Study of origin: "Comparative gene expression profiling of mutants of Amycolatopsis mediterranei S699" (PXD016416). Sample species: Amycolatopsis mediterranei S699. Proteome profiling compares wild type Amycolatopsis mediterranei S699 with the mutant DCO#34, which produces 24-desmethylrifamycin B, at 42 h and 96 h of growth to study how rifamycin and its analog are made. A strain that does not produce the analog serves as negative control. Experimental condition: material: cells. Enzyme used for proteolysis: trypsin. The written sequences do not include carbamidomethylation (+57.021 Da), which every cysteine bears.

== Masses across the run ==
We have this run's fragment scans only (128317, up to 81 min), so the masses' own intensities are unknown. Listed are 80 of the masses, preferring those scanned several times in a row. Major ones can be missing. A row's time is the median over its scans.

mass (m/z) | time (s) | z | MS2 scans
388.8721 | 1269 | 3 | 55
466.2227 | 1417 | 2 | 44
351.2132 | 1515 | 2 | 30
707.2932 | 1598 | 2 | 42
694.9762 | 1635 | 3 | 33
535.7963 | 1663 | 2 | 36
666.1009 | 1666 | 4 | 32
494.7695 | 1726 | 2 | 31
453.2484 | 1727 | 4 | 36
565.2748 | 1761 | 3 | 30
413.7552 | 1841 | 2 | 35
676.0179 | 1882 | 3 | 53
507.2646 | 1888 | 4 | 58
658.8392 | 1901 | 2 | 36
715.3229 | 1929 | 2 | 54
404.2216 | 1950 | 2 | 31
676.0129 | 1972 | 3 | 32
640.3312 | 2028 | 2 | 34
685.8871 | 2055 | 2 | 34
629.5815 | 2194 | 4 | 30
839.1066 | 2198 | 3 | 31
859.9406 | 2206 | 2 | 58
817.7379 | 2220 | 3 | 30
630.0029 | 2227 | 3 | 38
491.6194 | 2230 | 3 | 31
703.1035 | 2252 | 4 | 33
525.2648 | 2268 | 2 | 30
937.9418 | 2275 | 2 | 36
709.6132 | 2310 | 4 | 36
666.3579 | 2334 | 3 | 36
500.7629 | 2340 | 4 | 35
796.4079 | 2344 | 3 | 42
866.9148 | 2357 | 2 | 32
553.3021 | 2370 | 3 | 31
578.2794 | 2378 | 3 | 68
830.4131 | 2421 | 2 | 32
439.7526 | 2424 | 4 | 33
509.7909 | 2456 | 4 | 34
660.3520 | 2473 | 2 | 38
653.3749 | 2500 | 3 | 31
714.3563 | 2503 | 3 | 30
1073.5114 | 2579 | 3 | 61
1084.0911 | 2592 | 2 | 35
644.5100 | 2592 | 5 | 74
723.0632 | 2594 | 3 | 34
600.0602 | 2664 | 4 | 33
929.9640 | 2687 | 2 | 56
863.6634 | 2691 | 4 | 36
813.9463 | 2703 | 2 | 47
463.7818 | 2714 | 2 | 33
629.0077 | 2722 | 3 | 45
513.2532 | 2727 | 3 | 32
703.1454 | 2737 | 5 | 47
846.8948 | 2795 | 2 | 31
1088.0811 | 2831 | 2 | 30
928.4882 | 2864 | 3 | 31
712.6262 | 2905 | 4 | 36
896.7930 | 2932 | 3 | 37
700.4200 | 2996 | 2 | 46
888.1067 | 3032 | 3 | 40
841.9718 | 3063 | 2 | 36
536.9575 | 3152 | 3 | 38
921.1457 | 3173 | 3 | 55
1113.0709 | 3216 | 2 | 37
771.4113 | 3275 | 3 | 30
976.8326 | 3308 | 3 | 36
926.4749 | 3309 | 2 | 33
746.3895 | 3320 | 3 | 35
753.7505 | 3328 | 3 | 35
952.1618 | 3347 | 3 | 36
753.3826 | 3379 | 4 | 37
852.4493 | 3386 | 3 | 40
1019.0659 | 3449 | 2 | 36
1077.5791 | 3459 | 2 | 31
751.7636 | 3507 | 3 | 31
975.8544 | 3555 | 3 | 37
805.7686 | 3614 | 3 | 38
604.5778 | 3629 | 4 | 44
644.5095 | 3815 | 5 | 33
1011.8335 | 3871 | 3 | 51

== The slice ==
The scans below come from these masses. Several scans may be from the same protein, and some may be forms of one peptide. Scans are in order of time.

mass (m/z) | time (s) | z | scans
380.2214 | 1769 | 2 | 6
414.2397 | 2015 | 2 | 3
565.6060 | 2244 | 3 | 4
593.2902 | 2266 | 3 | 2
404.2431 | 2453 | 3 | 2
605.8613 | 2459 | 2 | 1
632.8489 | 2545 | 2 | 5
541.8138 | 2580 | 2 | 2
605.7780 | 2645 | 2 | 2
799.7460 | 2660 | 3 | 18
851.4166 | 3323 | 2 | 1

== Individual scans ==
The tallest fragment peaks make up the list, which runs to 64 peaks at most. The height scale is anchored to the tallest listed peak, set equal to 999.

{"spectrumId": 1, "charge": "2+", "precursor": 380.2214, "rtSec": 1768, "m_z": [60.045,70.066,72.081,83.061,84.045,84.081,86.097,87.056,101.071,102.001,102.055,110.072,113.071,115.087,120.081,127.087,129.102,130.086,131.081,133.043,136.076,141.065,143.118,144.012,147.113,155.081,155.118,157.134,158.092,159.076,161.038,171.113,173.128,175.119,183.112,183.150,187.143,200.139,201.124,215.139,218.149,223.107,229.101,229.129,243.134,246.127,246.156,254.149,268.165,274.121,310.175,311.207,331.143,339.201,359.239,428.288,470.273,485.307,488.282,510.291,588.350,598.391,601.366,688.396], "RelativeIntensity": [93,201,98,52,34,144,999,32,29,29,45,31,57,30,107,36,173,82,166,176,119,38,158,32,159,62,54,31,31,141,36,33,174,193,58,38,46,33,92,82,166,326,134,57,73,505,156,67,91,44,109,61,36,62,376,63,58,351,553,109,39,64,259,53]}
Peptide: ASLELAR
Estimated confidence: 0.90
Assignments:
| m/z | ion |
|---|---|
| 175.119 | y1 |
| 246.156 | y2 |
| 359.239 | y3 |
| 488.282 | y4 |
| 601.366 | y5 |
| 688.396 | y6 |
| 159.076 | b2 |
| 158.092 | y1-NH3 |
| 229.129 | y2-NH3 |
| 470.273 | y4-H2O |
| 141.065 | b2-H2O |
| 254.149 | b3-H2O |
| 131.081 | a2 |
| 60.045 | imm. S |
| 84.045 | imm. E-H2O |
| 86.097 | imm. L/I |
| 102.055 | imm. E |

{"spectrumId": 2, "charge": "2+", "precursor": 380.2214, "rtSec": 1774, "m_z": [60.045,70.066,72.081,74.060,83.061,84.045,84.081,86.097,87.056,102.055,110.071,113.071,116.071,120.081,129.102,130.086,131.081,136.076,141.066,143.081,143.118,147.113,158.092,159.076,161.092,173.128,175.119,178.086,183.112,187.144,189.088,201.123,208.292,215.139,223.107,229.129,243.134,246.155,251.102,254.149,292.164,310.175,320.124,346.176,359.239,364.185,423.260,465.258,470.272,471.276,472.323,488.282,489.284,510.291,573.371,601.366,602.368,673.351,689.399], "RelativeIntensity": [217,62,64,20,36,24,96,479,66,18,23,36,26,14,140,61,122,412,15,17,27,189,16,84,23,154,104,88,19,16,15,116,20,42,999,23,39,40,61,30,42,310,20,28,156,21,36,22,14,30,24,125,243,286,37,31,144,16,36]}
The same precursor as scan 1 and at about the same time. The peaks in common include scan 1's b2, y1, y2, y3, y4 and y5.
Peptide: ASLELAR
Estimated confidence: 0.90
Assignments:
| m/z | ion |
|---|---|
| 175.119 | y1 |
| 246.155 | y2 |
| 359.239 | y3 |
| 488.282 | y4 |
| 601.366 | y5 |
| 159.076 | b2 |
| 158.092 | y1-NH3 |
| 229.129 | y2-NH3 |
| 470.272 | y4-H2O |
| 141.066 | b2-H2O |
| 254.149 | b3-H2O |
| 131.081 | a2 |
| 60.045 | imm. S |
| 84.045 | imm. E-H2O |
| 86.097 | imm. L/I |
| 102.055 | imm. E |

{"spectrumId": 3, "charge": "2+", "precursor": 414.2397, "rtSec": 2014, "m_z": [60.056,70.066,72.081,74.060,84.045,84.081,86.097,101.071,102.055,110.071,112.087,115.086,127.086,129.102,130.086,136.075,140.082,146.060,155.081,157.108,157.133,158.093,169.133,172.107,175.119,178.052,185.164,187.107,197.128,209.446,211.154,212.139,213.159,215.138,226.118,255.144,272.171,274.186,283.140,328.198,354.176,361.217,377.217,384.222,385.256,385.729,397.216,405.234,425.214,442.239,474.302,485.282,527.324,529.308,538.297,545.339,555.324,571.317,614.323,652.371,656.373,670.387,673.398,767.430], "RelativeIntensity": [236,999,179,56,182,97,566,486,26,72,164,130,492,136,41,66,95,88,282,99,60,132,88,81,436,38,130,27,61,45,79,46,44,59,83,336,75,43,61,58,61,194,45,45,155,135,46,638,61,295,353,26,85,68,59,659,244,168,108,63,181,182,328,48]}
Peptide: GPQALSVR
Estimated confidence: 0.99
Assignments:
| m/z | ion |
|---|---|
| 175.119 | y1 |
| 274.186 | y2 |
| 361.217 | y3 |
| 474.302 | y4 |
| 545.339 | y5 |
| 673.398 | y6 |
| 385.729 | y7 2+ |
| 155.081 | b2 |
| 283.140 | b3 |
| 354.176 | b4 |
| 157.108 | y1-H2O |
| 158.093 | y1-NH3 |
| 527.324 | y5-H2O |
| 656.373 | y6-NH3 |
| 328.198 | y6-H2O 2+ |
| 377.217 | y7-NH3 2+ |
| 127.086 | a2 |
| 255.144 | a3 |
| 405.234 | precursor-H2O 2+ |
| 187.107 | internal SV |
| 226.118 | internal PQ |
| 70.066 | imm. P |
| 72.081 | imm. V |
| 84.045 | imm. Q-NH3 |
| 86.097 | imm. L/I |
| 101.071 | imm. Q |
| 112.087 | imm. R-NH3 |
Probably mixed in: RVGELPR, 2+, precursor 413.75. Ions: y2 272.171, y3 385.256, b4 442.239, b5 555.324, y5 571.317, b6 652.371, y6 670.387

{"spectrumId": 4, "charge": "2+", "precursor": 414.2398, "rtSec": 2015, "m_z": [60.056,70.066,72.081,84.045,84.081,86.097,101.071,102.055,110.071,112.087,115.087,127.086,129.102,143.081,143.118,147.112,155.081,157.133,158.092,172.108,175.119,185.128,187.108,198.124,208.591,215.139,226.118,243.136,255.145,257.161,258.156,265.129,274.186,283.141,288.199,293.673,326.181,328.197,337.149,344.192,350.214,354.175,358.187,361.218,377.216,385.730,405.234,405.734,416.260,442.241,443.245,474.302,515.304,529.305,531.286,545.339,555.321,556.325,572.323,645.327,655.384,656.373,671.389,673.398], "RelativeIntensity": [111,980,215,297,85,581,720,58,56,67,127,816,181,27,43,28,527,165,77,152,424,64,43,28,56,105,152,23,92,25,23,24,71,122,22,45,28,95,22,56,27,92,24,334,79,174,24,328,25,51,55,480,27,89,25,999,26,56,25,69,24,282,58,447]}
Same precursor as scan 3 and at about the same time. Shared peaks include that scan's b4, y1, y2, y3, y4, y5, y6 and y7 2+.
Peptide: GPQALSVR
Estimated confidence: 0.99
Assignments:
| m/z | ion |
|---|---|
| 175.119 | y1 |
| 274.186 | y2 |
| 361.218 | y3 |
| 474.302 | y4 |
| 545.339 | y5 |
| 673.398 | y6 |
| 385.730 | y7 2+ |
| 155.081 | b2 |
| 283.141 | b3 |
| 354.175 | b4 |
| 158.092 | y1-NH3 |
| 257.161 | y2-NH3 |
| 344.192 | y3-NH3 |
| 655.384 | y6-H2O |
| 656.373 | y6-NH3 |
| 328.197 | y6-H2O 2+ |
| 377.216 | y7-NH3 2+ |
| 265.129 | b3-H2O |
| 337.149 | b4-NH3 |
| 127.086 | a2 |
| 255.145 | a3 |
| 326.181 | a4 |
| 405.234 | precursor-H2O 2+ |
| 157.133 | internal AL-CO |
| 185.128 | internal AL |
| 187.108 | internal SV |
| 198.124 | internal PQ-CO |
| 226.118 | internal PQ |
| 70.066 | imm. P |
| 72.081 | imm. V |
| 84.045 | imm. Q-NH3 |
| 86.097 | imm. L/I |
| 101.071 | imm. Q |
| 112.087 | imm. R-NH3 |

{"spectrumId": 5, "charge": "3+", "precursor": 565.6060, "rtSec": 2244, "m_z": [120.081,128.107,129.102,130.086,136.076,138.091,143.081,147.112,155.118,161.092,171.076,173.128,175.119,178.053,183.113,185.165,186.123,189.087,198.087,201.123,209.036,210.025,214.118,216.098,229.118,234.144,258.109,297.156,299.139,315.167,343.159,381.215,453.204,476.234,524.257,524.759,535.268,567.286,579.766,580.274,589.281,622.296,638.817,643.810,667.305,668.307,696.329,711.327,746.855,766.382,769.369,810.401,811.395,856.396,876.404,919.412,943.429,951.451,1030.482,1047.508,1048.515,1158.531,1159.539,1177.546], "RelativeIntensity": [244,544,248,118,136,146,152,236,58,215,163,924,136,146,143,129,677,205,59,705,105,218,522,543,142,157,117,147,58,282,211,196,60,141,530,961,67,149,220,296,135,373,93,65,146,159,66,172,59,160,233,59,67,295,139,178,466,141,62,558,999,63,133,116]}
Peptide: unknown
Seems to contain ions of: STSSFSCLSR, 2+, precursor 566.26. Ions: y1 175.119, b2 189.087, y4 535.268, y5 622.296, y6 769.369, y7 856.396, y8 943.429

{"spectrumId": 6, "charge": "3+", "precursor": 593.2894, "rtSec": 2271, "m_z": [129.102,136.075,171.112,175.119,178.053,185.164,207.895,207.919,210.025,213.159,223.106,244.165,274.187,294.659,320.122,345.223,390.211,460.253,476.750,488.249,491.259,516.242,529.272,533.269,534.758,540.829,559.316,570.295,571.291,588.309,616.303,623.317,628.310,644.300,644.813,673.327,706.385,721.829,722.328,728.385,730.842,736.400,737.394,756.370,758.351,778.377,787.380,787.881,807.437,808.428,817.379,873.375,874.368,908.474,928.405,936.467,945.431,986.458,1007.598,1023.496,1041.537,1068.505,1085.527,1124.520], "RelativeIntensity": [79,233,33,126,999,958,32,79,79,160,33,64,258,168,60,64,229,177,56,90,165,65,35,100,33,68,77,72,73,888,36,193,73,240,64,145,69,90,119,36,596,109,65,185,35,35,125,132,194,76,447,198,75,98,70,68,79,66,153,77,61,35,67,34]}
Peptide: no peptide assigned

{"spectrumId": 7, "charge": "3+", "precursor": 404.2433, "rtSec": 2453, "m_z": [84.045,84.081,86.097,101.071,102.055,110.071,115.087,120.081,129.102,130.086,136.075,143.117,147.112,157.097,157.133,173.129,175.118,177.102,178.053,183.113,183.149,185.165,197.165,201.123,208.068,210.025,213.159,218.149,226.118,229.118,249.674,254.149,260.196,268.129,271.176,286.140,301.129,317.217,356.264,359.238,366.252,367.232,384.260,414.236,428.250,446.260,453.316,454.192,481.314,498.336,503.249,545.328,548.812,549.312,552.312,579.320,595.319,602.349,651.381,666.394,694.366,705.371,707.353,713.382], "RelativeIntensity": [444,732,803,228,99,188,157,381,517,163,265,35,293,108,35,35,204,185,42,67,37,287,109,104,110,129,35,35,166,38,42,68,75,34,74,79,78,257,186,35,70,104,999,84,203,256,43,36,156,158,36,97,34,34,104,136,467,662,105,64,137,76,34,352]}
Peptide: KAALPQGVEGLK
Estimated confidence: 0.99
Assignments:
| m/z | ion |
|---|---|
| 147.112 | y1 |
| 260.196 | y2 |
| 317.217 | y3 |
| 446.260 | y4 |
| 545.328 | y5 |
| 602.349 | y6 |
| 414.236 | y8 2+ |
| 271.176 | b3 |
| 384.260 | b4 |
| 481.314 | b5 |
| 666.394 | b7 |
| 129.102 | y1-H2O |
| 130.086 | y1-NH3 |
| 428.250 | y4-H2O |
| 713.382 | y7-NH3 |
| 183.113 | b2-NH3 |
| 254.149 | b3-NH3 |
| 366.252 | b4-H2O |
| 367.232 | b4-NH3 |
| 356.264 | a4 |
| 453.316 | a5 |
| 157.097 | internal GV |
| 201.123 | internal VE-CO |
| 226.118 | internal PQ |
| 229.118 | internal VE |
| 268.129 | internal GVE-H2O |
| 286.140 | internal GVE |
| 84.045 | imm. E-H2O |
| 84.081 | imm. K-NH3 |
| 86.097 | imm. L/I |
| 101.071 | imm. Q |
| 102.055 | imm. E |

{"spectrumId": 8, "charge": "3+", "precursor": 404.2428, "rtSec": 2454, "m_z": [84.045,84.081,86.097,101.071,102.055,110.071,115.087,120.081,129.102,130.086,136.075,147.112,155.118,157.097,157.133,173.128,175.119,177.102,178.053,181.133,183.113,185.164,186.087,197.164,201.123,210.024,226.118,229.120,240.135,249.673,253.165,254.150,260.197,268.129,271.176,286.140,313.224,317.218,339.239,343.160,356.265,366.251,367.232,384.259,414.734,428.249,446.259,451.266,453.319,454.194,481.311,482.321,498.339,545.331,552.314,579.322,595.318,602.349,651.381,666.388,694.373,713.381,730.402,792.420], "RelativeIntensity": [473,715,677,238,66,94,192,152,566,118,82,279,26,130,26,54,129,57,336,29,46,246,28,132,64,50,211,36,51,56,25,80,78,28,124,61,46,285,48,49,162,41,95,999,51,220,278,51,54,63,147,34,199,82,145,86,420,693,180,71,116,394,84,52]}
Same precursor as scan 7 and at about the same time. The peaks in common include that scan's b5, b7, y1, y2, y3, y4, y5 and y6.
Peptide: KAALPQGVEGLK
Estimated confidence: 0.99
Assignments:
| m/z | ion |
|---|---|
| 147.112 | y1 |
| 260.197 | y2 |
| 317.218 | y3 |
| 446.259 | y4 |
| 545.331 | y5 |
| 602.349 | y6 |
| 730.402 | y7 |
| 271.176 | b3 |
| 384.259 | b4 |
| 481.311 | b5 |
| 666.388 | b7 |
| 129.102 | y1-H2O |
| 130.086 | y1-NH3 |
| 428.249 | y4-H2O |
| 713.381 | y7-NH3 |
| 183.113 | b2-NH3 |
| 253.165 | b3-H2O |
| 254.150 | b3-NH3 |
| 366.251 | b4-H2O |
| 367.232 | b4-NH3 |
| 356.265 | a4 |
| 453.319 | a5 |
| 157.097 | internal GV |
| 186.087 | internal QG |
| 201.123 | internal VE-CO |
| 226.118 | internal PQ |
| 229.120 | internal VE |
| 268.129 | internal GVE-H2O |
| 286.140 | internal GVE |
| 343.160 | internal GVEG |
| 84.045 | imm. E-H2O |
| 84.081 | imm. K-NH3 |
| 86.097 | imm. L/I |
| 101.071 | imm. Q |
| 102.055 | imm. E |

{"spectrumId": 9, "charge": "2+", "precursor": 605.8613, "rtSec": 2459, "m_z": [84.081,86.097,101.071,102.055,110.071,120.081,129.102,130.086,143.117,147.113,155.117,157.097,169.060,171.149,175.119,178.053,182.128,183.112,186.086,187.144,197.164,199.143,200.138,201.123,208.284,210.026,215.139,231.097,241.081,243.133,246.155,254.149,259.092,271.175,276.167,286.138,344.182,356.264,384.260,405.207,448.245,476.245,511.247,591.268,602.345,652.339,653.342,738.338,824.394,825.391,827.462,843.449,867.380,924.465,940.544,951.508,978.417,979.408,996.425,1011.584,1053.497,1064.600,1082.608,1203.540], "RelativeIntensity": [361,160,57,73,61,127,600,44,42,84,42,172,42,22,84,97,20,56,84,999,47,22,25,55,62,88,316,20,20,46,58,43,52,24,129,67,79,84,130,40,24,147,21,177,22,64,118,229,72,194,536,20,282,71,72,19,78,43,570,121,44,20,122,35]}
Same neutral mass as scan 7, in a different charge state and at about the same time. The peaks in common include that scan's b3, b4, y1 and y6.
Peptide: KAALPQGVEGLK
Estimated confidence: 0.99
Assignments:
| m/z | ion |
|---|---|
| 147.113 | y1 |
| 602.345 | y6 |
| 827.462 | y8 |
| 940.544 | y9 |
| 1011.584 | y10 |
| 1082.608 | y11 |
| 200.138 | b2 |
| 271.175 | b3 |
| 384.260 | b4 |
| 951.508 | b10 |
| 1064.600 | b11 |
| 129.102 | y1-H2O |
| 130.086 | y1-NH3 |
| 182.128 | b2-H2O |
| 183.112 | b2-NH3 |
| 254.149 | b3-NH3 |
| 356.264 | a4 |
| 84.081 | imm. K-NH3 |
| 86.097 | imm. L/I |
| 101.071 | imm. Q |
| 102.055 | imm. E |
Probably mixed in: TLEEFDAETR, 2+, precursor 605.78. Ions: y1 175.119, b2 215.139, y2 276.167, b3 344.182, y3 405.207, y4 476.245, y5 591.268, y6 738.338, y7 867.380, y8 996.425

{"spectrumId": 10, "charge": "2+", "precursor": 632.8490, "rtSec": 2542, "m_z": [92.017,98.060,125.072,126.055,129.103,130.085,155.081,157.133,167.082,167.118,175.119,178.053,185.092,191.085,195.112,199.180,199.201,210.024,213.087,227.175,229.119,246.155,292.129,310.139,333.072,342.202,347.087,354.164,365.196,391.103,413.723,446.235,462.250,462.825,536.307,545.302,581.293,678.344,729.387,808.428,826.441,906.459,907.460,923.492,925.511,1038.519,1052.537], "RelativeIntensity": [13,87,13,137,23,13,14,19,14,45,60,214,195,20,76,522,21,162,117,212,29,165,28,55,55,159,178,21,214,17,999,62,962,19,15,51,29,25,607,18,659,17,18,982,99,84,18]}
Peptide: LLDPPPSVAEAR
Estimated confidence: 0.99
Assignments:
| m/z | ion |
|---|---|
| 175.119 | y1 |
| 246.155 | y2 |
| 446.235 | y4 |
| 545.302 | y5 |
| 729.387 | y7 |
| 365.196 | y7 2+ |
| 826.441 | y8 |
| 413.723 | y8 2+ |
| 923.492 | y9 |
| 462.250 | y9 2+ |
| 1038.519 | y10 |
| 227.175 | b2 |
| 342.202 | b3 |
| 536.307 | b5 |
| 808.428 | y8-H2O |
| 906.459 | y9-NH3 |
| 199.180 | a2 |
| 167.082 | internal PS-H2O |
| 167.118 | internal PP-CO |
| 185.092 | internal PS |
| 195.112 | internal PP |
| 213.087 | internal DP |
| 229.119 | internal LD |
| 310.139 | internal DPP |
| 581.293 | internal PPSVAE |
| 907.460 | y9-NH3 isotope |

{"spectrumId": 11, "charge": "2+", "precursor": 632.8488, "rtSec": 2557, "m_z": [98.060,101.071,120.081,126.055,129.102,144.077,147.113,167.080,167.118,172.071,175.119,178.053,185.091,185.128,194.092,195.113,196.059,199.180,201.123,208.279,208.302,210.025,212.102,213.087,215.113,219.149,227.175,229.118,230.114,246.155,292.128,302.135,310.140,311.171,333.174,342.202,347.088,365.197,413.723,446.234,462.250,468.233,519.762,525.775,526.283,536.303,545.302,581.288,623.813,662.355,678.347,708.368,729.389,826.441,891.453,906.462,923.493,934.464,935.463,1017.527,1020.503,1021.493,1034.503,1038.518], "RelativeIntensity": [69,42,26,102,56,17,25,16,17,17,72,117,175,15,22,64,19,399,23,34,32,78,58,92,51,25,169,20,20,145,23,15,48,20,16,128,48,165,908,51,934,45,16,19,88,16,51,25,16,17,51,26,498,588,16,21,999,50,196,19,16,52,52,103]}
The same precursor as scan 10 and at about the same time. The peaks in common include scan 10's y5, y7, y7 2+, y8, y8 2+, y9, y9 2+ and y10.
Peptide: LLDPPPSVAEAR
Estimated confidence: 0.99
Assignments:
| m/z | ion |
|---|---|
| 175.119 | y1 |
| 246.155 | y2 |
| 446.234 | y4 |
| 545.302 | y5 |
| 729.389 | y7 |
| 365.197 | y7 2+ |
| 826.441 | y8 |
| 413.723 | y8 2+ |
| 923.493 | y9 |
| 462.250 | y9 2+ |
| 1038.518 | y10 |
| 519.762 | y10 2+ |
| 227.175 | b2 |
| 342.202 | b3 |
| 536.303 | b5 |
| 906.462 | y9-NH3 |
| 1020.503 | y10-H2O |
| 1021.493 | y10-NH3 |
| 199.180 | a2 |
| 167.080 | internal PS-H2O |
| 167.118 | internal PP-CO |
| 185.091 | internal PS |
| 195.113 | internal PP |
| 201.123 | internal LD-CO |
| 213.087 | internal DP |
| 229.118 | internal LD |
| 310.140 | internal DPP |
| 581.288 | internal PPSVAE |

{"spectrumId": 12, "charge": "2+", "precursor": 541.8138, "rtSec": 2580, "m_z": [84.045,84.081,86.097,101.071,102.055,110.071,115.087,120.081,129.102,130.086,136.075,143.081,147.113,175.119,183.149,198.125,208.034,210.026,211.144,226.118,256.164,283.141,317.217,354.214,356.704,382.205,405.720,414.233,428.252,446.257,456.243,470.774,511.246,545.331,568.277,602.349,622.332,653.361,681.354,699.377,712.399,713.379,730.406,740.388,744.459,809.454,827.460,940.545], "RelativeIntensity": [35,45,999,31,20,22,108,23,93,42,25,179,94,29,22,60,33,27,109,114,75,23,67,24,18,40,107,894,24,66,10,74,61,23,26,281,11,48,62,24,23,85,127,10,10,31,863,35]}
Against scan 8, this peptide measures about 128.09 Da lighter. Recurring here: scan 8's y1, y3, y4, y5, y6 and y7. Shifted by that mass: scan 8's b3 to 143.081 (b2 here), b4 to 256.164 (b3 here).
Peptide: AALPQGVEGLK
Estimated confidence: 0.99
Assignments:
| m/z | ion |
|---|---|
| 147.113 | y1 |
| 317.217 | y3 |
| 446.257 | y4 |
| 545.331 | y5 |
| 602.349 | y6 |
| 730.406 | y7 |
| 827.460 | y8 |
| 414.233 | y8 2+ |
| 940.545 | y9 |
| 470.774 | y9 2+ |
| 143.081 | b2 |
| 256.164 | b3 |
| 129.102 | y1-H2O |
| 130.086 | y1-NH3 |
| 428.252 | y4-H2O |
| 712.399 | y7-H2O |
| 713.379 | y7-NH3 |
| 356.704 | y7-H2O 2+ |
| 809.454 | y8-H2O |
| 405.720 | y8-NH3 2+ |
| 115.087 | a2 |
| 183.149 | internal LP-CO |
| 198.125 | internal PQ-CO |
| 211.144 | internal LP |
| 226.118 | internal PQ |
| 283.141 | internal PQG |
| 382.205 | internal PQGV |
| 511.246 | internal PQGVE |
| 84.045 | imm. E-H2O |
| 84.081 | imm. K-NH3 |
| 86.097 | imm. L/I |
| 101.071 | imm. Q |
| 102.055 | imm. E |

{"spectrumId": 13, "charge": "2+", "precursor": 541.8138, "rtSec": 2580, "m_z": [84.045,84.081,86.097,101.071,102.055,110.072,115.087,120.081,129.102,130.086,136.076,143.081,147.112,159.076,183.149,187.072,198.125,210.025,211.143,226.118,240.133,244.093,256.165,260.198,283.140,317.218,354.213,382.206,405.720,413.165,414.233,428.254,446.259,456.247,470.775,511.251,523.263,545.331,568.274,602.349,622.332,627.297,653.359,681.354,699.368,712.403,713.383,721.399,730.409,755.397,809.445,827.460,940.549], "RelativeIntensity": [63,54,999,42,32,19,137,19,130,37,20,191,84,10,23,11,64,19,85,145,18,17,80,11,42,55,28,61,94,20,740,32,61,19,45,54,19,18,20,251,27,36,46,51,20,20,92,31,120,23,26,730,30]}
The same precursor as scan 12 and at about the same time. The peaks in common include scan 12's y4, y5, y6, y7, y8, y8 2+, y9 and y9 2+.
Peptide: AALPQGVEGLK
Estimated confidence: 0.99
Assignments:
| m/z | ion |
|---|---|
| 147.112 | y1 |
| 260.198 | y2 |
| 317.218 | y3 |
| 446.259 | y4 |
| 545.331 | y5 |
| 602.349 | y6 |
| 730.409 | y7 |
| 827.460 | y8 |
| 414.233 | y8 2+ |
| 940.549 | y9 |
| 470.775 | y9 2+ |
| 143.081 | b2 |
| 256.165 | b3 |
| 129.102 | y1-H2O |
| 130.086 | y1-NH3 |
| 428.254 | y4-H2O |
| 712.403 | y7-H2O |
| 713.383 | y7-NH3 |
| 809.445 | y8-H2O |
| 405.720 | y8-NH3 2+ |
| 115.087 | a2 |
| 159.076 | internal EG-CO |
| 183.149 | internal LP-CO |
| 187.072 | internal EG |
| 198.125 | internal PQ-CO |
| 211.143 | internal LP |
| 226.118 | internal PQ |
| 283.140 | internal PQG |
| 382.206 | internal PQGV |
| 511.251 | internal PQGVE |
| 568.274 | internal PQGVEG |
| 84.045 | imm. E-H2O |
| 84.081 | imm. K-NH3 |
| 86.097 | imm. L/I |
| 101.071 | imm. Q |
| 102.055 | imm. E |

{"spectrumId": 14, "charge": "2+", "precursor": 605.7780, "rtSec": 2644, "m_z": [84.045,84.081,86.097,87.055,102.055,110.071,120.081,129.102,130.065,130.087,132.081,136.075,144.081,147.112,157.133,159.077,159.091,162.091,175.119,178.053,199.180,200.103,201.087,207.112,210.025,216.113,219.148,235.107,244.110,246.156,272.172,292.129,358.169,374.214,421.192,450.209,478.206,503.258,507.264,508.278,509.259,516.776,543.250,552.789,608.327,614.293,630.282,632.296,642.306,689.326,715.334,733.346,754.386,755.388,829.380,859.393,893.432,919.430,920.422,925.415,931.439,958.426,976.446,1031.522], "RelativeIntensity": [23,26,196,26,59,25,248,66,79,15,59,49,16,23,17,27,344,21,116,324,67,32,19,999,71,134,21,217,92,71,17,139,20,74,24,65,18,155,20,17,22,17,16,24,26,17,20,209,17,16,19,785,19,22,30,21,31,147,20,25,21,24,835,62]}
Peptide: unassigned

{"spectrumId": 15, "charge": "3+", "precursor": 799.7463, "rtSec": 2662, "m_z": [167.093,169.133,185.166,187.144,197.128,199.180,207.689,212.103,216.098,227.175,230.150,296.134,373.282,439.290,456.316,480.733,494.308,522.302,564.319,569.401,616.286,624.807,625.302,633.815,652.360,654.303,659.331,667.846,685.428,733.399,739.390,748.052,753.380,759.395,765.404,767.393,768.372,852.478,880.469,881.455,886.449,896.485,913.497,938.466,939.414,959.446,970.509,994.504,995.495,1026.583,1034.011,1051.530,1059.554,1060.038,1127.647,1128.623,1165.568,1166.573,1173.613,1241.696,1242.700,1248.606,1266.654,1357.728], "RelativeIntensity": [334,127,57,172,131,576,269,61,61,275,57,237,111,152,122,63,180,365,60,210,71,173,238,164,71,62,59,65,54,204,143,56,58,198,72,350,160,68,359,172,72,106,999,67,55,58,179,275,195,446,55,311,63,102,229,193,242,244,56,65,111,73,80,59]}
Peptide: unidentified

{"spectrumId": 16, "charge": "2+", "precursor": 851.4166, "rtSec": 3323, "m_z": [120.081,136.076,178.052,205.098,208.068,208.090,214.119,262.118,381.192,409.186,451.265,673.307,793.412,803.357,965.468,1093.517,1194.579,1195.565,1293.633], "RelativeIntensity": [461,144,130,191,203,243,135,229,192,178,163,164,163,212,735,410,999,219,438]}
Peptide: GFGFVTQDGGADVYIR
Estimated confidence: 0.99
Assignments:
| m/z | ion |
|---|---|
| 451.265 | y3 |
| 793.412 | y7 |
| 965.468 | y9 |
| 1093.517 | y10 |
| 1194.579 | y11 |
| 1293.633 | y12 |
| 205.098 | b2 |
| 262.118 | b3 |
| 409.186 | b4 |
| 381.192 | a4 |
| 120.081 | imm. F |
| 136.076 | imm. Y |

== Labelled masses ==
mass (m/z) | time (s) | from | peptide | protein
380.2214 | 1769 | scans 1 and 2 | ASLELAR | -
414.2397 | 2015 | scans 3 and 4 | GPQALSVR | Cold shock protein CspA (A0A9R0P6L6)
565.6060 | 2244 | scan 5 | unassigned | -
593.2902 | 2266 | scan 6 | unassigned | -
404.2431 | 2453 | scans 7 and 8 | KAALPQGVEGLK | Cold shock protein CspA (A0A9R0P6L6)
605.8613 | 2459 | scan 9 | KAALPQGVEGLK | Cold shock protein CspA (A0A9R0P6L6)
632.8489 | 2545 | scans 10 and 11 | LLDPPPSVAEAR | Cold shock protein CspA (A0A9R0P6L6)
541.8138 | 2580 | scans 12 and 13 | AALPQGVEGLK | Cold shock protein CspA (A0A9R0P6L6)
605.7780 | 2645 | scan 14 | unassigned | -
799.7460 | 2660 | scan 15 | unassigned | -
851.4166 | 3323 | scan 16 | GFGFVTQDGGADVYIR | Cold shock protein CspA (A0A9R0P6L6)

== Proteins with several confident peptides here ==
- Scans 3, 4, 7, 8, 9, 10, 11, 12, 13 and 16: 5 peptides of Cold shock protein CspA (RAM_43575, A0A9R0P6L6). These scans cover residues 14-41 and 56-75 of its 128 residues.